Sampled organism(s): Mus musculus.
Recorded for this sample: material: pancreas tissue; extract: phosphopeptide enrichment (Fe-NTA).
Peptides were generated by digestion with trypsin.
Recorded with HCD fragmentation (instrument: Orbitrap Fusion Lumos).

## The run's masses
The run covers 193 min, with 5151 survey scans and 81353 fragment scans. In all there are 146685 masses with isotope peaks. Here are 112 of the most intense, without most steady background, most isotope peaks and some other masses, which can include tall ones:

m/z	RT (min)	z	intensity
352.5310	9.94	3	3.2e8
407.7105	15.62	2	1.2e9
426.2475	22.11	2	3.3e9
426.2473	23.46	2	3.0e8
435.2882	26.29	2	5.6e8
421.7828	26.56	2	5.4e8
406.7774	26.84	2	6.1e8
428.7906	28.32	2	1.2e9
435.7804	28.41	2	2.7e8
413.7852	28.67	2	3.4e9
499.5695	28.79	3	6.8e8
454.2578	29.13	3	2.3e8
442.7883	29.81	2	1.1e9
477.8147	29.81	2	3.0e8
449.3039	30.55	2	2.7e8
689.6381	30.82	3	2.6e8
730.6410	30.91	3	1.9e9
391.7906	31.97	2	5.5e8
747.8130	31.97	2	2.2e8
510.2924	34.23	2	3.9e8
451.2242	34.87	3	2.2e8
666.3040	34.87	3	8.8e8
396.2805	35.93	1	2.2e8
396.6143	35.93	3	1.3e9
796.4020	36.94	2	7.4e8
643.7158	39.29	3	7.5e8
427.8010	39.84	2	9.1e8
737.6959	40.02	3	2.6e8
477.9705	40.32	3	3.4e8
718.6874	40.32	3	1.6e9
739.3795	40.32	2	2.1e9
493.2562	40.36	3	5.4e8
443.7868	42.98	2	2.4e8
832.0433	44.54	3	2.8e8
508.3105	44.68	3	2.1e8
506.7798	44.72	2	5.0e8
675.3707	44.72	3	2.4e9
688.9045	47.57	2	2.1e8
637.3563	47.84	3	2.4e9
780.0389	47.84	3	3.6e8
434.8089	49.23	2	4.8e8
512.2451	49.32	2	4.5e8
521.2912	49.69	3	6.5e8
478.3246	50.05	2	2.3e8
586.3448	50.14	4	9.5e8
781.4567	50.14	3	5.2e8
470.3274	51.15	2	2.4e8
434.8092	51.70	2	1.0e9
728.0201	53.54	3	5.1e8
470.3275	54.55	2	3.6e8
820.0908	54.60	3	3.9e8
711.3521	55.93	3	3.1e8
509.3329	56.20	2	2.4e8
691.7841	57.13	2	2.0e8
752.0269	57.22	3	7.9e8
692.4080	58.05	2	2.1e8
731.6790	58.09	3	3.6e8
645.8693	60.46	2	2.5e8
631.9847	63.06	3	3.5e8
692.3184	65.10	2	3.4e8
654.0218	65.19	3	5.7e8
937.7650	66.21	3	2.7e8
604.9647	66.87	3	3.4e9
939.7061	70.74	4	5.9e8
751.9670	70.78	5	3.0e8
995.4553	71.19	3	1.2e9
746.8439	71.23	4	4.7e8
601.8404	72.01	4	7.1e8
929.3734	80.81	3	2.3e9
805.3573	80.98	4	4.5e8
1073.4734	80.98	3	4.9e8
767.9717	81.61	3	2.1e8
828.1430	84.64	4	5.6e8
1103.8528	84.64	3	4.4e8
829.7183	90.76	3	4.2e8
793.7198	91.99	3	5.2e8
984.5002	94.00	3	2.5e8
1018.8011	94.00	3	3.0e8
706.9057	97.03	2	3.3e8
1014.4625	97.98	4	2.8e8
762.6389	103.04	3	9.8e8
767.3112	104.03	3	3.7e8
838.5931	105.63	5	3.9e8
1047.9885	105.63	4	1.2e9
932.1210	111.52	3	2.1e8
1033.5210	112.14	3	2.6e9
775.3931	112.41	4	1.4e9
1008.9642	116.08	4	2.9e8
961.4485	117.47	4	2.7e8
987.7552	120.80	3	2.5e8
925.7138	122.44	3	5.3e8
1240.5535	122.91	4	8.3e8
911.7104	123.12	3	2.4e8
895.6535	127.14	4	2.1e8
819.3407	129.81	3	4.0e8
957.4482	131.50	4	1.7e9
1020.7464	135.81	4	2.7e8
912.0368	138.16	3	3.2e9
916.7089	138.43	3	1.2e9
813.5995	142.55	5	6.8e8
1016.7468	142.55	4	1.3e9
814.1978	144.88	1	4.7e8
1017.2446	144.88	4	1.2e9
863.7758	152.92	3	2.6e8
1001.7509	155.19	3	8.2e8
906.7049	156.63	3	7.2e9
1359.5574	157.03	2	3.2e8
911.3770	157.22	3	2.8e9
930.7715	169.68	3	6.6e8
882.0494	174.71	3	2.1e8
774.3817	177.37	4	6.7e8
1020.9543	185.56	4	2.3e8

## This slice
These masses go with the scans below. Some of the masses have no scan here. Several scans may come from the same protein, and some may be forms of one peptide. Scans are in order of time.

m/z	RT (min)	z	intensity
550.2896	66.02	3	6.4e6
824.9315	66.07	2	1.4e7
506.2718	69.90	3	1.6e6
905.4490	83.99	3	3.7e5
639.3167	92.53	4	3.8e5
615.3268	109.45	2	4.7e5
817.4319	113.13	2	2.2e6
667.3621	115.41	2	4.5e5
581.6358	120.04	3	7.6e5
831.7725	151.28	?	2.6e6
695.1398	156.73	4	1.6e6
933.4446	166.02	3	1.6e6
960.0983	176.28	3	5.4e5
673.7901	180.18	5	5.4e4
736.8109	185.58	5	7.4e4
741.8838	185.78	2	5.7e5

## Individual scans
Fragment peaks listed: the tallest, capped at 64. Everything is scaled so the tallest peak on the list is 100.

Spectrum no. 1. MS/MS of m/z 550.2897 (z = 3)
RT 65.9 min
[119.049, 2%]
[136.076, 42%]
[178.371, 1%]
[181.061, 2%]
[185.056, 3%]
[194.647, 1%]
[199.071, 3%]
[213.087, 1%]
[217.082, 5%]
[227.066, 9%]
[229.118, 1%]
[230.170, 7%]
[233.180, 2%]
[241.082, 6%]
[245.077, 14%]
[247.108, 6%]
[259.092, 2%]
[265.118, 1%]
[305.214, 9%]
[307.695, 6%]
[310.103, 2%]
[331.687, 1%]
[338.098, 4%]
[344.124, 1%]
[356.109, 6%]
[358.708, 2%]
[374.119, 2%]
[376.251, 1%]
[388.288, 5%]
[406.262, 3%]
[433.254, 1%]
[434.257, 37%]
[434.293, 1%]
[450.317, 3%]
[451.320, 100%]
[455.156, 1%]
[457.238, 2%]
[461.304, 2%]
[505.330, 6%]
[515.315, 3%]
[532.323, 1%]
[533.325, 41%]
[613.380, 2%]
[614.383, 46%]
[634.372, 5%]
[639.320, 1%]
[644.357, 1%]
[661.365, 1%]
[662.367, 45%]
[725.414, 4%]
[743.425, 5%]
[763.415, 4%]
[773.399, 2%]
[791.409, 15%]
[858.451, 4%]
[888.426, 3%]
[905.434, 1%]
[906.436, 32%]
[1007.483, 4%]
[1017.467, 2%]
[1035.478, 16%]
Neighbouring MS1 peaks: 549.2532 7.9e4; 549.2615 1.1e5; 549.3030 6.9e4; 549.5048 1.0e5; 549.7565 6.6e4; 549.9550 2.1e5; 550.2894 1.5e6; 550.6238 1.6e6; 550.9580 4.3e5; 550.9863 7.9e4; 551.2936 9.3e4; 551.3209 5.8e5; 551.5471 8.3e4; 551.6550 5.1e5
Annotation: 451.320 is y1 +K(tmtpro) | 614.383 is y2 +Y | 307.695 is y2 2+ | 743.425 is y3 +E | 858.451 is y4 +D | 434.257 is b1 +(tmtpro)-E | 533.325 is b2 +V | 662.367 is b3 +E | 791.409 is b4 +E | 906.436 is b5 +D | 1035.478 is b6 +E | 434.293 is y1-NH3 | 725.414 is y3-H2O | 515.315 is b2-H2O | 644.357 is b3-H2O | 773.399 is b4-H2O | 888.426 is b5-H2O | 1017.467 is b6-H2O | 406.262 is a1 | 505.330 is a2 | 634.372 is a3 | 763.415 is a4 | 1007.483 is a6 | 217.082 is int(ED-CO) | 227.066 is int(ED-H2O) | 229.118 is int(VE) | 241.082 is int(EE-H2O) | 245.077 is int(ED) | 259.092 is int(EE) | 356.109 is int(EED-H2O) | 374.119 is int(EED) | 136.076 is imm Y | 305.214 is cleaved tag
Sequences that fit:
#1 (tmtpro)-EVEEDEYK(tmtpro) | very strong, 99%
Source protein: Endoplasmin (Hsp90b1, P08113)

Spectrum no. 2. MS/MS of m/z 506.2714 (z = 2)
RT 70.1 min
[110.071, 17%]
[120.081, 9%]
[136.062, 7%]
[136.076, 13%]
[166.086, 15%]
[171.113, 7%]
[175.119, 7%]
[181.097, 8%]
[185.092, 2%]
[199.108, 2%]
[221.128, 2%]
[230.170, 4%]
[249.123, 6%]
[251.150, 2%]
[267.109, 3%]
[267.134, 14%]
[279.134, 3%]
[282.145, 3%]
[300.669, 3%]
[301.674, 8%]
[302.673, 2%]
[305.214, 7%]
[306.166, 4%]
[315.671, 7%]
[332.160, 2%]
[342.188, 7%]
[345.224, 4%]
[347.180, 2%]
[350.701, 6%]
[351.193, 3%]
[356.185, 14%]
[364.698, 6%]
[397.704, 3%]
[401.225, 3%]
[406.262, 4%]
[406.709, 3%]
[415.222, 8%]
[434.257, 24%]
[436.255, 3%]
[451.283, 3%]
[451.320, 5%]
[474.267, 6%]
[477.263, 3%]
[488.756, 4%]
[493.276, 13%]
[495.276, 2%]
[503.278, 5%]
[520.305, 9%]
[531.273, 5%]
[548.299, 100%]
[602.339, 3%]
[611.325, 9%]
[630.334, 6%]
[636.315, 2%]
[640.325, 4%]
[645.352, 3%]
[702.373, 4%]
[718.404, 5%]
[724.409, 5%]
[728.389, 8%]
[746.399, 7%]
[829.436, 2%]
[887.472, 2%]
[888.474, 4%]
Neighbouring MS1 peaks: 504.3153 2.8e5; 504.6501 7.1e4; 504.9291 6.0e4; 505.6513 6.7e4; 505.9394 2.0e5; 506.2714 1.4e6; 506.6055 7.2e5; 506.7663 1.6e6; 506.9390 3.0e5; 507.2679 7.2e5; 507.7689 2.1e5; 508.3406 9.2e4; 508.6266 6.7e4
Annotation: no ion series assigned
Sequences that fit: no confident match

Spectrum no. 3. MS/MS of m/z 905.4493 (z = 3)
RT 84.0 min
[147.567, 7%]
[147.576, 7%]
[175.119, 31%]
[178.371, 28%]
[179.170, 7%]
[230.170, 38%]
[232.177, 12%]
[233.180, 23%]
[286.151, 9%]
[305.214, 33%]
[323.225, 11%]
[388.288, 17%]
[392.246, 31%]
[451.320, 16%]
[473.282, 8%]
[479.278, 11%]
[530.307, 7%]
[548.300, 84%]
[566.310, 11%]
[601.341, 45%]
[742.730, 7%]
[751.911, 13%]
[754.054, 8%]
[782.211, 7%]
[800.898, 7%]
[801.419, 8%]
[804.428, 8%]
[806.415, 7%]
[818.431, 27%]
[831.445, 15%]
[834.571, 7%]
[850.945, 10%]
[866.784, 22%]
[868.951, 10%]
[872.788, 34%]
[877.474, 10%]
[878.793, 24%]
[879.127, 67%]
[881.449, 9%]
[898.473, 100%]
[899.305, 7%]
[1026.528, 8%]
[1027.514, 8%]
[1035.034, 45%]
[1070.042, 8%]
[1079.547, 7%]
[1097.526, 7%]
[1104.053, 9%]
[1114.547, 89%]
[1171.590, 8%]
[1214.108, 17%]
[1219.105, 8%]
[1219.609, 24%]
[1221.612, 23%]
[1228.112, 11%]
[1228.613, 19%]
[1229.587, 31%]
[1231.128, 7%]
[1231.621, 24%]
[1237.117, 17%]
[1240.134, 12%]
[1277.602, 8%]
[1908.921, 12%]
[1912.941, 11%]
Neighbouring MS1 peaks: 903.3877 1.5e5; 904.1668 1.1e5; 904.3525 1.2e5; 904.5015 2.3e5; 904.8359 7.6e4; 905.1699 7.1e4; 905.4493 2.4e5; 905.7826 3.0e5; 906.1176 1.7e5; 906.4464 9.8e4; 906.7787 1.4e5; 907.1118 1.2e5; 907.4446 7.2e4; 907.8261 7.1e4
Annotation: 175.119 is y1 +R | 473.282 is y4 +GIQ | 530.307 is y5 +G | 601.341 is y6 +A | 801.419 is y8 +AE | 898.473 is y9 +P | 1027.514 is y10 +E | 1114.547 is y11 +S | 831.445 is y13 2+ +K(tmtpro)D | 1035.034 is y16 2+ +PYF | 392.246 is b1 +(tmtpro)-S | 479.278 is b2 +S | 800.898 is b8 2+ | 286.151 is y2-NH3 | 881.449 is y9-NH3 | 1097.526 is y11-NH3 | 1026.528 is y16-NH3 2+ | 548.300 is b3-H3PO4 | 751.911 is b8-H3PO4 2+ | 872.788 is p-H3PO4 3+ | 305.214 is cleaved tag
Sequences that fit:
#1 (tmtpro)-SSS(ph)PYFK(tmtpro)DSEPAEAGGIQR | very strong, 98%
Source protein: Sorting nexin-9 (Snx9, Q91VH2)

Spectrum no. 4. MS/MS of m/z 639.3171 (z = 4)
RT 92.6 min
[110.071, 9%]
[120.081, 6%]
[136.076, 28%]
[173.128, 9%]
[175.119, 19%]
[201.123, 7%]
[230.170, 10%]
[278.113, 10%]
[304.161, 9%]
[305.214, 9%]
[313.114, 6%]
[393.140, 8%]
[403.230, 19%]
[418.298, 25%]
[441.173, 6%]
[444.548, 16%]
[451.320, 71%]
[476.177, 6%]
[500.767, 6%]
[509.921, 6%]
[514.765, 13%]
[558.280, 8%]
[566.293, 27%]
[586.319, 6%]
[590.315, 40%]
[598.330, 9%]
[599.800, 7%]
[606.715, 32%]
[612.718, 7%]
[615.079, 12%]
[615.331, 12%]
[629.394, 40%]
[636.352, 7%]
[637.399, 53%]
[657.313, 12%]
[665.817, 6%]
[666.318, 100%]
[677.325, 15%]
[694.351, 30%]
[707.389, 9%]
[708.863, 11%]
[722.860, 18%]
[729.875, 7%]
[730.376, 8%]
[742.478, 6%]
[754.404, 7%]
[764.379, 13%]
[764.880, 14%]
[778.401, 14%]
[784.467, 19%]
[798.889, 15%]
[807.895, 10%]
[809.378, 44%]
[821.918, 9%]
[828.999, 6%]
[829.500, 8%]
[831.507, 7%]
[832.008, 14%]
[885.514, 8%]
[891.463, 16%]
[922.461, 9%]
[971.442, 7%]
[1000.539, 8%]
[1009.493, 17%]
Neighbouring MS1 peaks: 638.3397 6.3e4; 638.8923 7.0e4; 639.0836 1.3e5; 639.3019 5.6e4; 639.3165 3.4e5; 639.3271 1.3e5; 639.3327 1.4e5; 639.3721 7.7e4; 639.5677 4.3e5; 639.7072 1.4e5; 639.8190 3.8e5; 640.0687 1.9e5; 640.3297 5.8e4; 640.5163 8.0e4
Annotation: 175.119 is y1 +R | 304.161 is y2 +E | 403.230 is y3 +V | 566.293 is y4 +Y | 694.351 is y5 +Q | 809.378 is y6 +D | 922.461 is y7 +L | 1009.493 is y8 +S | 754.404 is b4 | 891.463 is b5 +H | 514.765 is b6 2+ +H | 558.280 is b7 2+ +S | 666.318 is b9 2+ +TD | 444.548 is b9 3+ | 722.860 is b10 2+ +I | 677.325 is y5-NH3 | 599.800 is b8-H2O 2+ | 657.313 is b9-H2O 2+ | 764.379 is b11-H2O 2+ | 807.895 is b12-H2O 2+ | 173.128 is int(SL-CO) | 201.123 is int(SL) | 441.173 is int(HSTD) | 110.071 is imm H | 120.081 is imm F | 136.076 is imm Y | 305.214 is cleaved tag | 764.880 is b11-H2O 2+ isotope
Sequences that fit:
#1 (tmtpro)-FQSSHHSTDITSLDQYVER | very strong, 99%
Source protein: Endoplasmin (Hsp90b1, P08113)

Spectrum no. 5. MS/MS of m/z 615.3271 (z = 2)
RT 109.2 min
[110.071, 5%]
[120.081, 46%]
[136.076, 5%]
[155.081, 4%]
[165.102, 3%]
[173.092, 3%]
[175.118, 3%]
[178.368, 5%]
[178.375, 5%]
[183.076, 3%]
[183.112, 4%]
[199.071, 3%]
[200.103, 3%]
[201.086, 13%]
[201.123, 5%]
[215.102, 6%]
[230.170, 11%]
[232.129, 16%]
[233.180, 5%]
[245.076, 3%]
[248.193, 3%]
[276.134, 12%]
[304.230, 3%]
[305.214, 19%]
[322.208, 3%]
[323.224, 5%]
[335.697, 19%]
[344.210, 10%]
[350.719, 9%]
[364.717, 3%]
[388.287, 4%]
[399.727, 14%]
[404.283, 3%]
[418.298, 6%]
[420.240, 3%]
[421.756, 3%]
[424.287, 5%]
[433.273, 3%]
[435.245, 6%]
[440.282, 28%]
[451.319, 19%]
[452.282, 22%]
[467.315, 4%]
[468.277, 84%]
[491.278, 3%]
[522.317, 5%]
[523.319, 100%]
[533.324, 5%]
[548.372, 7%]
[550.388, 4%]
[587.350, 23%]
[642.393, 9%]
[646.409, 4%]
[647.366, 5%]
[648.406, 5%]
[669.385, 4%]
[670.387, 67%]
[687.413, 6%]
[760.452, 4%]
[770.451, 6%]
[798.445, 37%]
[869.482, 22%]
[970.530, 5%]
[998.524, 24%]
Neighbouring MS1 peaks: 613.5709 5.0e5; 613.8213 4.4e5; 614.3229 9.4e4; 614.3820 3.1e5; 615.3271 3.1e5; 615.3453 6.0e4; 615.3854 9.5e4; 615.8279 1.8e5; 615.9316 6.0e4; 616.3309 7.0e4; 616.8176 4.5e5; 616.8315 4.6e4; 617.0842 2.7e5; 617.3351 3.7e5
Annotation: 232.129 is y2 +VN | 452.282 is b1 +(tmtpro)-F | 523.319 is b2 +A | 670.387 is b3 +F | 798.445 is b4 +Q | 869.482 is b5 +A | 998.524 is b6 +E | 215.102 is y2-NH3 | 424.287 is a1 | 642.393 is a3 | 770.451 is a4 | 970.530 is a6 | 173.092 is int(AE-CO) | 183.076 is int(AE-H2O) | 200.103 is int(QA) | 201.086 is int(AE) | 276.134 is int(FQ) | 120.081 is imm F | 305.214 is cleaved tag
Sequences that fit:
#1 (tmtpro)-FAFQAEVN | very strong, 98%
Source protein: Endoplasmin (Hsp90b1, P08113)

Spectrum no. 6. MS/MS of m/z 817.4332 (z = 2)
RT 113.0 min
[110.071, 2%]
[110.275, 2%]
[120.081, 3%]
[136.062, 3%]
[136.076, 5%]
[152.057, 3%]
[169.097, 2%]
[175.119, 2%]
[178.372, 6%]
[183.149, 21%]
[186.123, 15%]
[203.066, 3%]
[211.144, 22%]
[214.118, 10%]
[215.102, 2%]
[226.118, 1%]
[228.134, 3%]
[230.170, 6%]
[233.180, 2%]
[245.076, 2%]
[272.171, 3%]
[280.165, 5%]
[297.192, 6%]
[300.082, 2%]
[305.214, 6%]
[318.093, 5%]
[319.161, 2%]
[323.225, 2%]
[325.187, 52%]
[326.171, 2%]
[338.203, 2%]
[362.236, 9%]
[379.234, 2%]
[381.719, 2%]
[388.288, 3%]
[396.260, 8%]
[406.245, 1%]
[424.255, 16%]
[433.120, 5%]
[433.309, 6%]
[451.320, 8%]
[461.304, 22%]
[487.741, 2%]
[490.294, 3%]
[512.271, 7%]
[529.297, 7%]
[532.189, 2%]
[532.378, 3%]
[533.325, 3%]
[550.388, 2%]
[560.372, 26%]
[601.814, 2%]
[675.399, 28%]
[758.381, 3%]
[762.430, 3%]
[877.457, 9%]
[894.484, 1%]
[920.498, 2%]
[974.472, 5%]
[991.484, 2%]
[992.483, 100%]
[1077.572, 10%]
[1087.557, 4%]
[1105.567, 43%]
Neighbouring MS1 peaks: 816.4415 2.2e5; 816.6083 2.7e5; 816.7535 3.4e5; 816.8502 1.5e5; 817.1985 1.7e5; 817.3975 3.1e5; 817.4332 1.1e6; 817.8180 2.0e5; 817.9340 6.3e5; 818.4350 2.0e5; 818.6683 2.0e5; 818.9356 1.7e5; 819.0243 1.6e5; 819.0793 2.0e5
Annotation: 319.161 is y3 +NVS | 529.297 is y5 +PL | 362.236 is b1 +(tmtpro)-G | 461.304 is b2 +V | 560.372 is b3 +V | 675.399 is b4 +D | 762.430 is b5 +S | 877.457 is b6 +D | 992.483 is b7 +D | 1105.567 is b8 +L | 512.271 is y5-NH3 | 974.472 is b7-H2O | 1087.557 is b8-H2O | 433.309 is a2 | 532.378 is a3 | 1077.572 is a8 | 183.149 is int(LP-CO) | 186.123 is int(NV-CO) | 203.066 is int(DS) | 211.144 is int(LP) | 214.118 is int(NV) | 215.102 is int(VD) | 228.134 is int(LN) | 300.082 is int(DSD-H2O) | 318.093 is int(DSD) | 325.187 is int(PLN) | 326.171 is int(DLP) | 424.255 is int(PLNV) | 433.120 is int(DSDD) | 305.214 is cleaved tag
Sequences that fit:
#1 (tmtpro)-GVVDSDDLPLNVS | very strong, 99%
Source protein: Endoplasmin (Hsp90b1, P08113)

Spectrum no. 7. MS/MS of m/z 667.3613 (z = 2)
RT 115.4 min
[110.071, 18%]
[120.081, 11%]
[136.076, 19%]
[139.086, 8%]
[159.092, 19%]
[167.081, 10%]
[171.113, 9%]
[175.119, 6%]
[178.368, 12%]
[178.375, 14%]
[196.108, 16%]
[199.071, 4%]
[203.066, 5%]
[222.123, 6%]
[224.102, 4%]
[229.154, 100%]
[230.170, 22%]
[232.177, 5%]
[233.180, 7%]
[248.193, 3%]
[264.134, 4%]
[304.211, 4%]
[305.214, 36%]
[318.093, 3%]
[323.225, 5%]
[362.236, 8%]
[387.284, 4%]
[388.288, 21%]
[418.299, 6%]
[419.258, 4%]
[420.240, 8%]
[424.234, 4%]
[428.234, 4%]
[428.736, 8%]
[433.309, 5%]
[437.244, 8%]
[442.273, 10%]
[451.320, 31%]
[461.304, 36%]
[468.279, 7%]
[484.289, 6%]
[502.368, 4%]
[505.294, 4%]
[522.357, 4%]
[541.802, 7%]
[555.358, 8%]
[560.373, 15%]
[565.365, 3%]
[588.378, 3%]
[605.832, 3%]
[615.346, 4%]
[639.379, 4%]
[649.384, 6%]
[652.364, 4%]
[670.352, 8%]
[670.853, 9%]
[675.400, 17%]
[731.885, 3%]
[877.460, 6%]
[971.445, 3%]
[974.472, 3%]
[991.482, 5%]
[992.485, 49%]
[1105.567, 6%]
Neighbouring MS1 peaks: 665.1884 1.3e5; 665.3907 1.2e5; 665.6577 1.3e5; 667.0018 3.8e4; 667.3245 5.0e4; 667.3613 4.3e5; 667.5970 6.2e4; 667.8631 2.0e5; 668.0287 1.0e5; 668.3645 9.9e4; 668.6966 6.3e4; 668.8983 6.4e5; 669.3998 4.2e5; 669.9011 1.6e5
Compared with scan 6, the neutral mass is about 300.14 Da lighter. Shared peaks include scan 6's b1, b2, b3, b4, b6, b7 and b8. Shifted by that mass: scan 6's y5 to 229.154 (y2 here).
Annotation: 229.154 is y2 +PL | 362.236 is b1 +(tmtpro)-G | 461.304 is b2 +V | 560.373 is b3 +V | 675.400 is b4 +D | 877.460 is b6 +SD | 992.485 is b7 +D | 1105.567 is b8 +L | 974.472 is b7-H2O | 433.309 is a2 | 318.093 is int(DSD) | 305.214 is cleaved tag
Sequences that fit:
#1 (tmtpro)-GVVDSDDLPL | very strong, 99%
Source protein: Endoplasmin (Hsp90b1, P08113)

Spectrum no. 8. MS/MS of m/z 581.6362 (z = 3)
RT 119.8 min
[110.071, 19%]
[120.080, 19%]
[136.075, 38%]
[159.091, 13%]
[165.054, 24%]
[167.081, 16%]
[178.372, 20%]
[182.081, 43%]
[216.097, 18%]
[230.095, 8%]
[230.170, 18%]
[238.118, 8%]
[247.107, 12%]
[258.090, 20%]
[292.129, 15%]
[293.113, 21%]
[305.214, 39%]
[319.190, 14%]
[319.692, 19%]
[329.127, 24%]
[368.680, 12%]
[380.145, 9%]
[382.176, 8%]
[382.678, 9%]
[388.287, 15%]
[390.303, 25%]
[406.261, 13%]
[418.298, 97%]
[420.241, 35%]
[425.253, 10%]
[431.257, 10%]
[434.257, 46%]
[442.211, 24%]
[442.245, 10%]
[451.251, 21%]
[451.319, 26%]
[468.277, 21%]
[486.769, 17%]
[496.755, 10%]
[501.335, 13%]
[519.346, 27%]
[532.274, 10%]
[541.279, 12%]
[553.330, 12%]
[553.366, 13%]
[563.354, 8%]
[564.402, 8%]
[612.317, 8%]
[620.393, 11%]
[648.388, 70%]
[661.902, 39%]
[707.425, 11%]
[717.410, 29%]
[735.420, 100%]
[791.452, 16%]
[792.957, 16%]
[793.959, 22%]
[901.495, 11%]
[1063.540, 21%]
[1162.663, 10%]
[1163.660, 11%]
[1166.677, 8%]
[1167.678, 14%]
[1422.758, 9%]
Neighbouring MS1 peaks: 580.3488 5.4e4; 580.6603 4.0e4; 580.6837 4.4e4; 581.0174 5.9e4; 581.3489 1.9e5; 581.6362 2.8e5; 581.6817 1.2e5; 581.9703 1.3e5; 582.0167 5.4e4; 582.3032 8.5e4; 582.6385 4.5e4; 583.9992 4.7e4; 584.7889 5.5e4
Annotation: 182.081 is y1 +Y | 418.298 is b1 +(tmtpro)-L | 519.346 is b2 +T | 648.388 is b3 +E | 735.420 is b4 +S | 1063.540 is b7 +PC(cam)A | 292.129 is y2-H2O | 293.113 is y2-NH3 | 380.145 is y3-NH3 | 501.335 is b2-H2O | 717.410 is b4-H2O | 390.303 is a1 | 620.393 is a3 | 707.425 is a4 | 329.127 is int(PC(cam)A) | 442.211 is int(PC(cam)AL) | 541.279 is int(PC(cam)ALV) | 612.317 is int(PC(cam)ALVA) | 136.075 is imm Y | 305.214 is cleaved tag
Sequences that fit:
#1 (tmtpro)-LTESPC(cam)ALVASQY | very strong, 99%
Source protein: Endoplasmin (Hsp90b1, P08113)

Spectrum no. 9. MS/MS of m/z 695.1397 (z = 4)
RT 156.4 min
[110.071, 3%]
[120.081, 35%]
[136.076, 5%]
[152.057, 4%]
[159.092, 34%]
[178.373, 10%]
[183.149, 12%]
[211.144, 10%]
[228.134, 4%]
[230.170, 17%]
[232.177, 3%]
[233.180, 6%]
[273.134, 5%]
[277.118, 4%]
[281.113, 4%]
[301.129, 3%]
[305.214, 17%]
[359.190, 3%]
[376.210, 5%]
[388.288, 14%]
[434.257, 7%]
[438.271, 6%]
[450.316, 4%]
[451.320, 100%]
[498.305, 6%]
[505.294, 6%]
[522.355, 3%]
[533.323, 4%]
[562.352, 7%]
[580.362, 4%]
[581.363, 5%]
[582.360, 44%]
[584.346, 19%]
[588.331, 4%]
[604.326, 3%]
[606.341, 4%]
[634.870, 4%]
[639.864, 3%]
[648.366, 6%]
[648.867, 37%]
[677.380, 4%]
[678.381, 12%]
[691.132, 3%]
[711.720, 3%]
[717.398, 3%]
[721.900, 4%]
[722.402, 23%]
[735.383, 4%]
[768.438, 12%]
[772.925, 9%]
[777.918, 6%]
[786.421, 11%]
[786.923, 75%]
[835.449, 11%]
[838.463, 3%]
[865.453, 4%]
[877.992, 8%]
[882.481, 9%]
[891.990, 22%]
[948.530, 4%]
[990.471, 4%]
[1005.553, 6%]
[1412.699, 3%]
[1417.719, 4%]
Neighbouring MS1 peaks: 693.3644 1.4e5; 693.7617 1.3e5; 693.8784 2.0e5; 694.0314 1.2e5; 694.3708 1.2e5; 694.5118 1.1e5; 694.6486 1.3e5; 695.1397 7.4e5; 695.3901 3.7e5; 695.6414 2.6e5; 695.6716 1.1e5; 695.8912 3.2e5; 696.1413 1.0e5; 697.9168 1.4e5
Annotation: 451.320 is y1 +K(tmtpro) | 582.360 is y2 +M | 768.438 is y3 +W | 882.481 is y4 +N | 434.257 is b1 +(tmtpro)-E | 505.294 is b2 +A | 606.341 is b3 +T | 735.383 is b4 +E | 584.346 is b5 2+ +K(tmtpro) | 648.867 is b6 2+ +E | 722.402 is b7 2+ +F | 786.923 is b8 2+ +E | 835.449 is b9 2+ +P | 891.990 is b10 2+ +L | 948.530 is b11 2+ +L | 1005.553 is b12 2+ +N | 376.210 is y3-NH3 2+ | 865.453 is y4-NH3 | 588.331 is b3-H2O | 639.864 is b6-H2O 2+ | 777.918 is b8-H2O 2+ | 183.149 is int(PL-CO) | 211.144 is int(PL) | 228.134 is int(LN) | 273.134 is int(NW-CO) | 277.118 is int(EF) | 301.129 is int(NW) | 438.271 is int(PLLN) | 562.352 is int(EK(tmtpro)) | 838.463 is int(EK(tmtpro)EF) | 120.081 is imm F | 159.092 is imm W | 305.214 is cleaved tag
Sequences that fit:
#1 (tmtpro)-EATEK(tmtpro)EFEPLLNWMK(tmtpro) | very strong, 99%
Source protein: Endoplasmin (Hsp90b1, P08113)

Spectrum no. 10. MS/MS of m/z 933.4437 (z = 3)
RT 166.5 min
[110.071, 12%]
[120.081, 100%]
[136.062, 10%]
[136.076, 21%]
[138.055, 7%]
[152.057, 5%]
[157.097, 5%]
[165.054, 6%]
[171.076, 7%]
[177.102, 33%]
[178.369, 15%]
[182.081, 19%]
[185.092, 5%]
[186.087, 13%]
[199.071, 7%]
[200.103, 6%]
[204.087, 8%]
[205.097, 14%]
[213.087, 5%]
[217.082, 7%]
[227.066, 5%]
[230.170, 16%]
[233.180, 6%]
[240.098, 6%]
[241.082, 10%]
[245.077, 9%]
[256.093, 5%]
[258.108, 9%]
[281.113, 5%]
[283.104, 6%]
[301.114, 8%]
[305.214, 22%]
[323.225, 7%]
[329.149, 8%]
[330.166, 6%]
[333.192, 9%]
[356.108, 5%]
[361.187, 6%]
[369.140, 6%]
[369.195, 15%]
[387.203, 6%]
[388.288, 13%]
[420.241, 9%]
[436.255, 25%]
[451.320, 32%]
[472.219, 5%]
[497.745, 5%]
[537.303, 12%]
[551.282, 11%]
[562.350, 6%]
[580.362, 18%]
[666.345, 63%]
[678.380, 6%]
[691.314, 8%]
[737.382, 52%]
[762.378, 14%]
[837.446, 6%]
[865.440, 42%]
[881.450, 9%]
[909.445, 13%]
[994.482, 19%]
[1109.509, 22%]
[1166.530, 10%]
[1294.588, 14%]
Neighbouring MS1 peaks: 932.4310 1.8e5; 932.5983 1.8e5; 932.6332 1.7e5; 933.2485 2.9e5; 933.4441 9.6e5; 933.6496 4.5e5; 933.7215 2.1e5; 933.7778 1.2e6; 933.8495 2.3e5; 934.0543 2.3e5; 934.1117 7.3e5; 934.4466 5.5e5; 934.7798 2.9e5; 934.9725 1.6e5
Annotation: 182.081 is y1 +Y | 329.149 is y2 +F | 436.255 is b1 +(tmtpro)-M | 537.303 is b2 +T | 666.345 is b3 +E | 737.382 is b4 +A | 865.440 is b5 +Q | 994.482 is b6 +E | 1109.509 is b7 +D | 1166.530 is b8 +G | 1294.588 is b9 +Q | 837.446 is a5 | 157.097 is int(GV) | 177.102 is int(FG-CO) | 186.087 is int(GQ) | 199.071 is int(SE-H2O) | 200.103 is int(AQ) | 205.097 is int(FG) | 217.082 is int(SE) | 227.066 is int(ED-H2O) | 240.098 is int(QE-H2O) | 245.077 is int(ED) | 258.108 is int(QE) | 301.114 is int(DGQ) | 330.166 is int(SEL) | 361.187 is int(FGVG) | 120.081 is imm F | 136.076 is imm Y | 305.214 is cleaved tag
Sequences that fit:
#1 (tmtpro)-MTEAQEDGQSTSELIGQFGVGFY | very strong, 99%
Source protein: Endoplasmin (Hsp90b1, P08113)

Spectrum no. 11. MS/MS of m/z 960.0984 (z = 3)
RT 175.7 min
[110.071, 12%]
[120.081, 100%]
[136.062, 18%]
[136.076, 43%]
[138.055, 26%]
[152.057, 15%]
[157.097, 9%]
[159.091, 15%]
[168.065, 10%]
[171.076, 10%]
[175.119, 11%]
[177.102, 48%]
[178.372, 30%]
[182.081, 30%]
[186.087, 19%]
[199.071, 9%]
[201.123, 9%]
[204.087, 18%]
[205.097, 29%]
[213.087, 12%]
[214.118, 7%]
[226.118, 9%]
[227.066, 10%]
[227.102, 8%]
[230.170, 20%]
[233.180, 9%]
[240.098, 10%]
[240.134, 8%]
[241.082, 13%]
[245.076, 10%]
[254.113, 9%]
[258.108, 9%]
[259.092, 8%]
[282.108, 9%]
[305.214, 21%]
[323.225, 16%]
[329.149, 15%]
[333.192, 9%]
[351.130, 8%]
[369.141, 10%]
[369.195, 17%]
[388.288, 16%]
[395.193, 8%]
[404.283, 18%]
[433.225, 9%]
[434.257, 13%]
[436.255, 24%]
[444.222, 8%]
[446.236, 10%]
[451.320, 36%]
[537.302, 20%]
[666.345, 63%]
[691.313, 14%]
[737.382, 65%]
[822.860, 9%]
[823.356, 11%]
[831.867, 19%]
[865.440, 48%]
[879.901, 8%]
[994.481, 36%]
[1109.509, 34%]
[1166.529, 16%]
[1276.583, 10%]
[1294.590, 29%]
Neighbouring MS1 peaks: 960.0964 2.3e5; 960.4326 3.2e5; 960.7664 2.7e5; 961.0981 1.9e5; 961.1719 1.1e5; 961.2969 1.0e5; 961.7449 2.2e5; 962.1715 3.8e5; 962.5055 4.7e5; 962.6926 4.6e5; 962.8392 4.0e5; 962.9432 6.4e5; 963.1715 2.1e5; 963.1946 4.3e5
Relative to scan 10, this peptide measures about 79.96 Da heavier. Recurring here: that scan's b4, b5, b6, b7, b8, b9, y1 and y2.
Annotation: 182.081 is y1 +Y | 329.149 is y2 +F | 436.255 is b1 +(tmtpro)-M | 537.302 is b2 +T | 666.345 is b3 +E | 737.382 is b4 +A | 865.440 is b5 +Q | 994.481 is b6 +E | 1109.509 is b7 +D | 1166.529 is b8 +G | 1294.590 is b9 +Q | 1276.583 is b9-H2O | 157.097 is int(GV) | 177.102 is int(FG-CO) | 186.087 is int(GQ) | 205.097 is int(FG) | 214.118 is int(GVG) | 227.066 is int(ED-H2O) | 240.098 is int(QE-H2O) | 245.076 is int(ED) | 258.108 is int(QE) | 446.236 is int(IGQF) | 120.081 is imm F | 136.076 is imm Y | 305.214 is cleaved tag
Sequences that fit:
#1 (tmtpro)-MTEAQEDGQSTS(ph)ELIGQFGVGFY | weak, 60%
#2 (tmtpro)-MTEAQEDGQST(ph)SELIGQFGVGFY | very weak, 30%
#3 (tmtpro)-MTEAQEDGQS(ph)TSELIGQFGVGFY | very weak, 5%
Localization is not certain.
Source protein: Endoplasmin (Hsp90b1, P08113)

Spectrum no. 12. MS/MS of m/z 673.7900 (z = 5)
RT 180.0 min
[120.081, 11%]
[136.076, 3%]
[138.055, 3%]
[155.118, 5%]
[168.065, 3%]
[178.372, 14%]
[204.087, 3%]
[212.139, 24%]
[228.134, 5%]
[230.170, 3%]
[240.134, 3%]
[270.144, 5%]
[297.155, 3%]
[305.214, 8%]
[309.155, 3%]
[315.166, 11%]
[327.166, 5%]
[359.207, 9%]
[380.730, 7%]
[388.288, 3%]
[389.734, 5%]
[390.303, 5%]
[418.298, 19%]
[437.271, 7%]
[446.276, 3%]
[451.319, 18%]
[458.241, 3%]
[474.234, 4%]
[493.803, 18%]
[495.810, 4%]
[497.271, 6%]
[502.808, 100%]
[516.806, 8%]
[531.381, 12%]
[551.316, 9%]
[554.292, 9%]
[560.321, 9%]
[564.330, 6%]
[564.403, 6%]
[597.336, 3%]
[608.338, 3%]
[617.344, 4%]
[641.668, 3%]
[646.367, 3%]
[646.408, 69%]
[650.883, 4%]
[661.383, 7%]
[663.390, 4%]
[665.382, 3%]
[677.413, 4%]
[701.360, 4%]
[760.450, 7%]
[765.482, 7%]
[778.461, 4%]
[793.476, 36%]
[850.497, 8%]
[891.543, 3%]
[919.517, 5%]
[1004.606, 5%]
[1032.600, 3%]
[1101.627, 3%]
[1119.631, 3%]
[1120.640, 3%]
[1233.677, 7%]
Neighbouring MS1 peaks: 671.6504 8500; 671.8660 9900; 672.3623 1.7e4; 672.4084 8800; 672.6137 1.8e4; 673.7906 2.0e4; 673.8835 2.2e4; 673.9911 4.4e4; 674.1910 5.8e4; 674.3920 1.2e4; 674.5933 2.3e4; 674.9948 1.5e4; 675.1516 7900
Annotation: 451.319 is y1 +K(tmtpro) | 564.403 is y2 +I | 564.330 is b3 +(tmtpro)-GTT | 677.413 is b4 +I | 778.461 is b5 +T | 891.543 is b6 +L | 760.450 is b5-H2O | 136.076 is imm Y | 305.214 is cleaved tag
Sequences that fit:
#1 (tmtpro)-GTTITLVLK(tmtpro)EEASDYLELDTIK(tmtpro) | strong, 90%
Source protein: Endoplasmin (Hsp90b1, P08113)

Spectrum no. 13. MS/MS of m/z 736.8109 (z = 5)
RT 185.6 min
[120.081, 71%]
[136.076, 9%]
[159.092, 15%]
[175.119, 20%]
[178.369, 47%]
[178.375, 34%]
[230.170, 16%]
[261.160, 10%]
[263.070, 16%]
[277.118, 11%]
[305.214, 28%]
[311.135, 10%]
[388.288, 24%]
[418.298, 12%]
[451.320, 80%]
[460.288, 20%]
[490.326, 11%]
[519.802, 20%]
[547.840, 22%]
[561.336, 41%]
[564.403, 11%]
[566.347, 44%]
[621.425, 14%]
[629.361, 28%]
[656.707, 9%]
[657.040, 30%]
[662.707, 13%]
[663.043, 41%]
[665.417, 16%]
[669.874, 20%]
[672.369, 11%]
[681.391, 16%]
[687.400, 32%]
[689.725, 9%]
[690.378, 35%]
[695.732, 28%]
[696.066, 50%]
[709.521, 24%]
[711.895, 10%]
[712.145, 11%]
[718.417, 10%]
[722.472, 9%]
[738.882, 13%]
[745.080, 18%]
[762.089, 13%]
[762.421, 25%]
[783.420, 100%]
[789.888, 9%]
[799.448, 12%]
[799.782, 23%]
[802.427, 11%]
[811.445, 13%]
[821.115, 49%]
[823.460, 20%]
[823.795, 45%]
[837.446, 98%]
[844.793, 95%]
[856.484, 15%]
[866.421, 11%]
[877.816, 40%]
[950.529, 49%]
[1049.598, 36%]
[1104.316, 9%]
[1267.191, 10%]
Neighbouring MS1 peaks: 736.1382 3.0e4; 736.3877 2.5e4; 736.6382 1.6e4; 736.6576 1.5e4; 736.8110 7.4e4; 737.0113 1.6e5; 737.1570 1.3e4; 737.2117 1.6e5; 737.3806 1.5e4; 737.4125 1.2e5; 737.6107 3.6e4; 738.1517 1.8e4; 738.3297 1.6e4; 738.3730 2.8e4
Annotation: 175.119 is y1 +R | 460.288 is y4 +ATL | 561.336 is y5 +T | 690.378 is y6 +E | 837.446 is y7 +F | 950.529 is y8 +L | 1049.598 is y9 +V | 418.298 is b1 +(tmtpro)-I | 490.326 is b3 2+ +K(tmtpro)E | 547.840 is b4 2+ +D | 669.874 is b6 2+ +ED | 629.361 is b8 3+ +DK(tmtpro) | 663.043 is b9 3+ +T | 696.066 is b10 3+ +V | 745.080 is b11 3+ +M(ox) | 783.420 is b12 3+ +D | 821.115 is b13 3+ +L | 844.793 is b14 3+ +A | 877.816 is b15 3+ +V | 672.369 is y6-H2O | 261.160 is int(LF) | 263.070 is int(M(ox)D) | 277.118 is int(FE) | 120.081 is imm F | 305.214 is cleaved tag
Sequences that fit:
#1 (tmtpro)-IK(tmtpro)EDEDDK(tmtpro)TVM(ox)DLAVVLFETATLR | very strong, 99%
Source protein: Endoplasmin (Hsp90b1, P08113)

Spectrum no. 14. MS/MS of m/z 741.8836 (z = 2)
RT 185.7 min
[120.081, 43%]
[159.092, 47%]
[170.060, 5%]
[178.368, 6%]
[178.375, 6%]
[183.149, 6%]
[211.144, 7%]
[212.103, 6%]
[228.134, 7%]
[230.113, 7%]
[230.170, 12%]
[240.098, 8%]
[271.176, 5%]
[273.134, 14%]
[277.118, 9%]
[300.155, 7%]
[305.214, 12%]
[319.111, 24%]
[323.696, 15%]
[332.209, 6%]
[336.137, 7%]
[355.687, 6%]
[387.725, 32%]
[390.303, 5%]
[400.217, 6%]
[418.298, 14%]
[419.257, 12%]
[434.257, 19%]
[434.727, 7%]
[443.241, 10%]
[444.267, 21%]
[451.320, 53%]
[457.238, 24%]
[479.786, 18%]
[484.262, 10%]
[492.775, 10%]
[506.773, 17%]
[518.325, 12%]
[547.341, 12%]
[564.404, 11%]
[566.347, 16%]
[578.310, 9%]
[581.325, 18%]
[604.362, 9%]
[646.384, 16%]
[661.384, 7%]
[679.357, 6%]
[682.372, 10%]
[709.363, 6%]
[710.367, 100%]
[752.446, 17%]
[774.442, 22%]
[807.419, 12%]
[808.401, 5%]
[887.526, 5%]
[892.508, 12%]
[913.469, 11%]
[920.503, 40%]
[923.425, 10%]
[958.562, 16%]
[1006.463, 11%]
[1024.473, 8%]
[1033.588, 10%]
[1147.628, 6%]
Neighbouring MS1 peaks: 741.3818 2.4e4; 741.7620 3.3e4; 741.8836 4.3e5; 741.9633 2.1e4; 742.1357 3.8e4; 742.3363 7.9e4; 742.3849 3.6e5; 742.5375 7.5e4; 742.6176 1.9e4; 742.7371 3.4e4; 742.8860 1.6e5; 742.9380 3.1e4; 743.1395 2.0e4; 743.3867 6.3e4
Annotation: 336.137 is y2 +WM | 434.257 is b1 +(tmtpro)-E | 581.325 is b2 +F | 710.367 is b3 +E | 807.419 is b4 +P | 920.503 is b5 +L | 1033.588 is b6 +L | 1147.628 is b7 +N | 682.372 is a3 | 892.508 is a5 | 120.081 is imm F | 159.092 is imm W | 305.214 is cleaved tag
Sequences that fit:
#1 (tmtpro)-EFEPLLNWM | very strong, 99%
Source protein: Endoplasmin (Hsp90b1, P08113)

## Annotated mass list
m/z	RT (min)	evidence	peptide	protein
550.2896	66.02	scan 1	(tmtpro)-EVEEDEYK(tmtpro)	Hsp90b1
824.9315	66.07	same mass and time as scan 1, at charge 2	(tmtpro)-EVEEDEYK(tmtpro)	Hsp90b1
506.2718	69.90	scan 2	unknown	-
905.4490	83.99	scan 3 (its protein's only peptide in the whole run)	(tmtpro)-SSS(ph)PYFK(tmtpro)DSEPAEAGGIQR	Snx9 (rests on one peptide)
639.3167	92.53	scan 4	(tmtpro)-FQSSHHSTDITSLDQYVER	Hsp90b1
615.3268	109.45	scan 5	(tmtpro)-FAFQAEVN	Hsp90b1
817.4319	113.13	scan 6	(tmtpro)-GVVDSDDLPLNVS	Hsp90b1
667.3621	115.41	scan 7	(tmtpro)-GVVDSDDLPL	Hsp90b1
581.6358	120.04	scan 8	(tmtpro)-LTESPC(cam)ALVASQY	Hsp90b1
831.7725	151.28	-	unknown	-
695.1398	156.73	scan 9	(tmtpro)-EATEK(tmtpro)EFEPLLNWMK(tmtpro)	Hsp90b1
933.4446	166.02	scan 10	(tmtpro)-MTEAQEDGQSTSELIGQFGVGFY	Hsp90b1
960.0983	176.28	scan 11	(tmtpro)-MTEAQEDGQSTS(ph)ELIGQFGVGFY (site uncertain)	Hsp90b1
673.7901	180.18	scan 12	(tmtpro)-GTTITLVLK(tmtpro)EEASDYLELDTIK(tmtpro)	Hsp90b1
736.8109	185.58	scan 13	(tmtpro)-IK(tmtpro)EDEDDK(tmtpro)TVM(ox)DLAVVLFETATLR	Hsp90b1
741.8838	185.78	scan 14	(tmtpro)-EFEPLLNWM	Hsp90b1

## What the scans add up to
- Scans 1, 4, 5, 6, 7, 8, 9, 10, 11, 12, 13 and 14: 11 peptides of Endoplasmin (Hsp90b1, P08113). These scans cover residues 76-83, 178-200, 244-265, 349-356, 435-447, 512-530, 609-623, 640-652 and 701-724 of its 802 residues.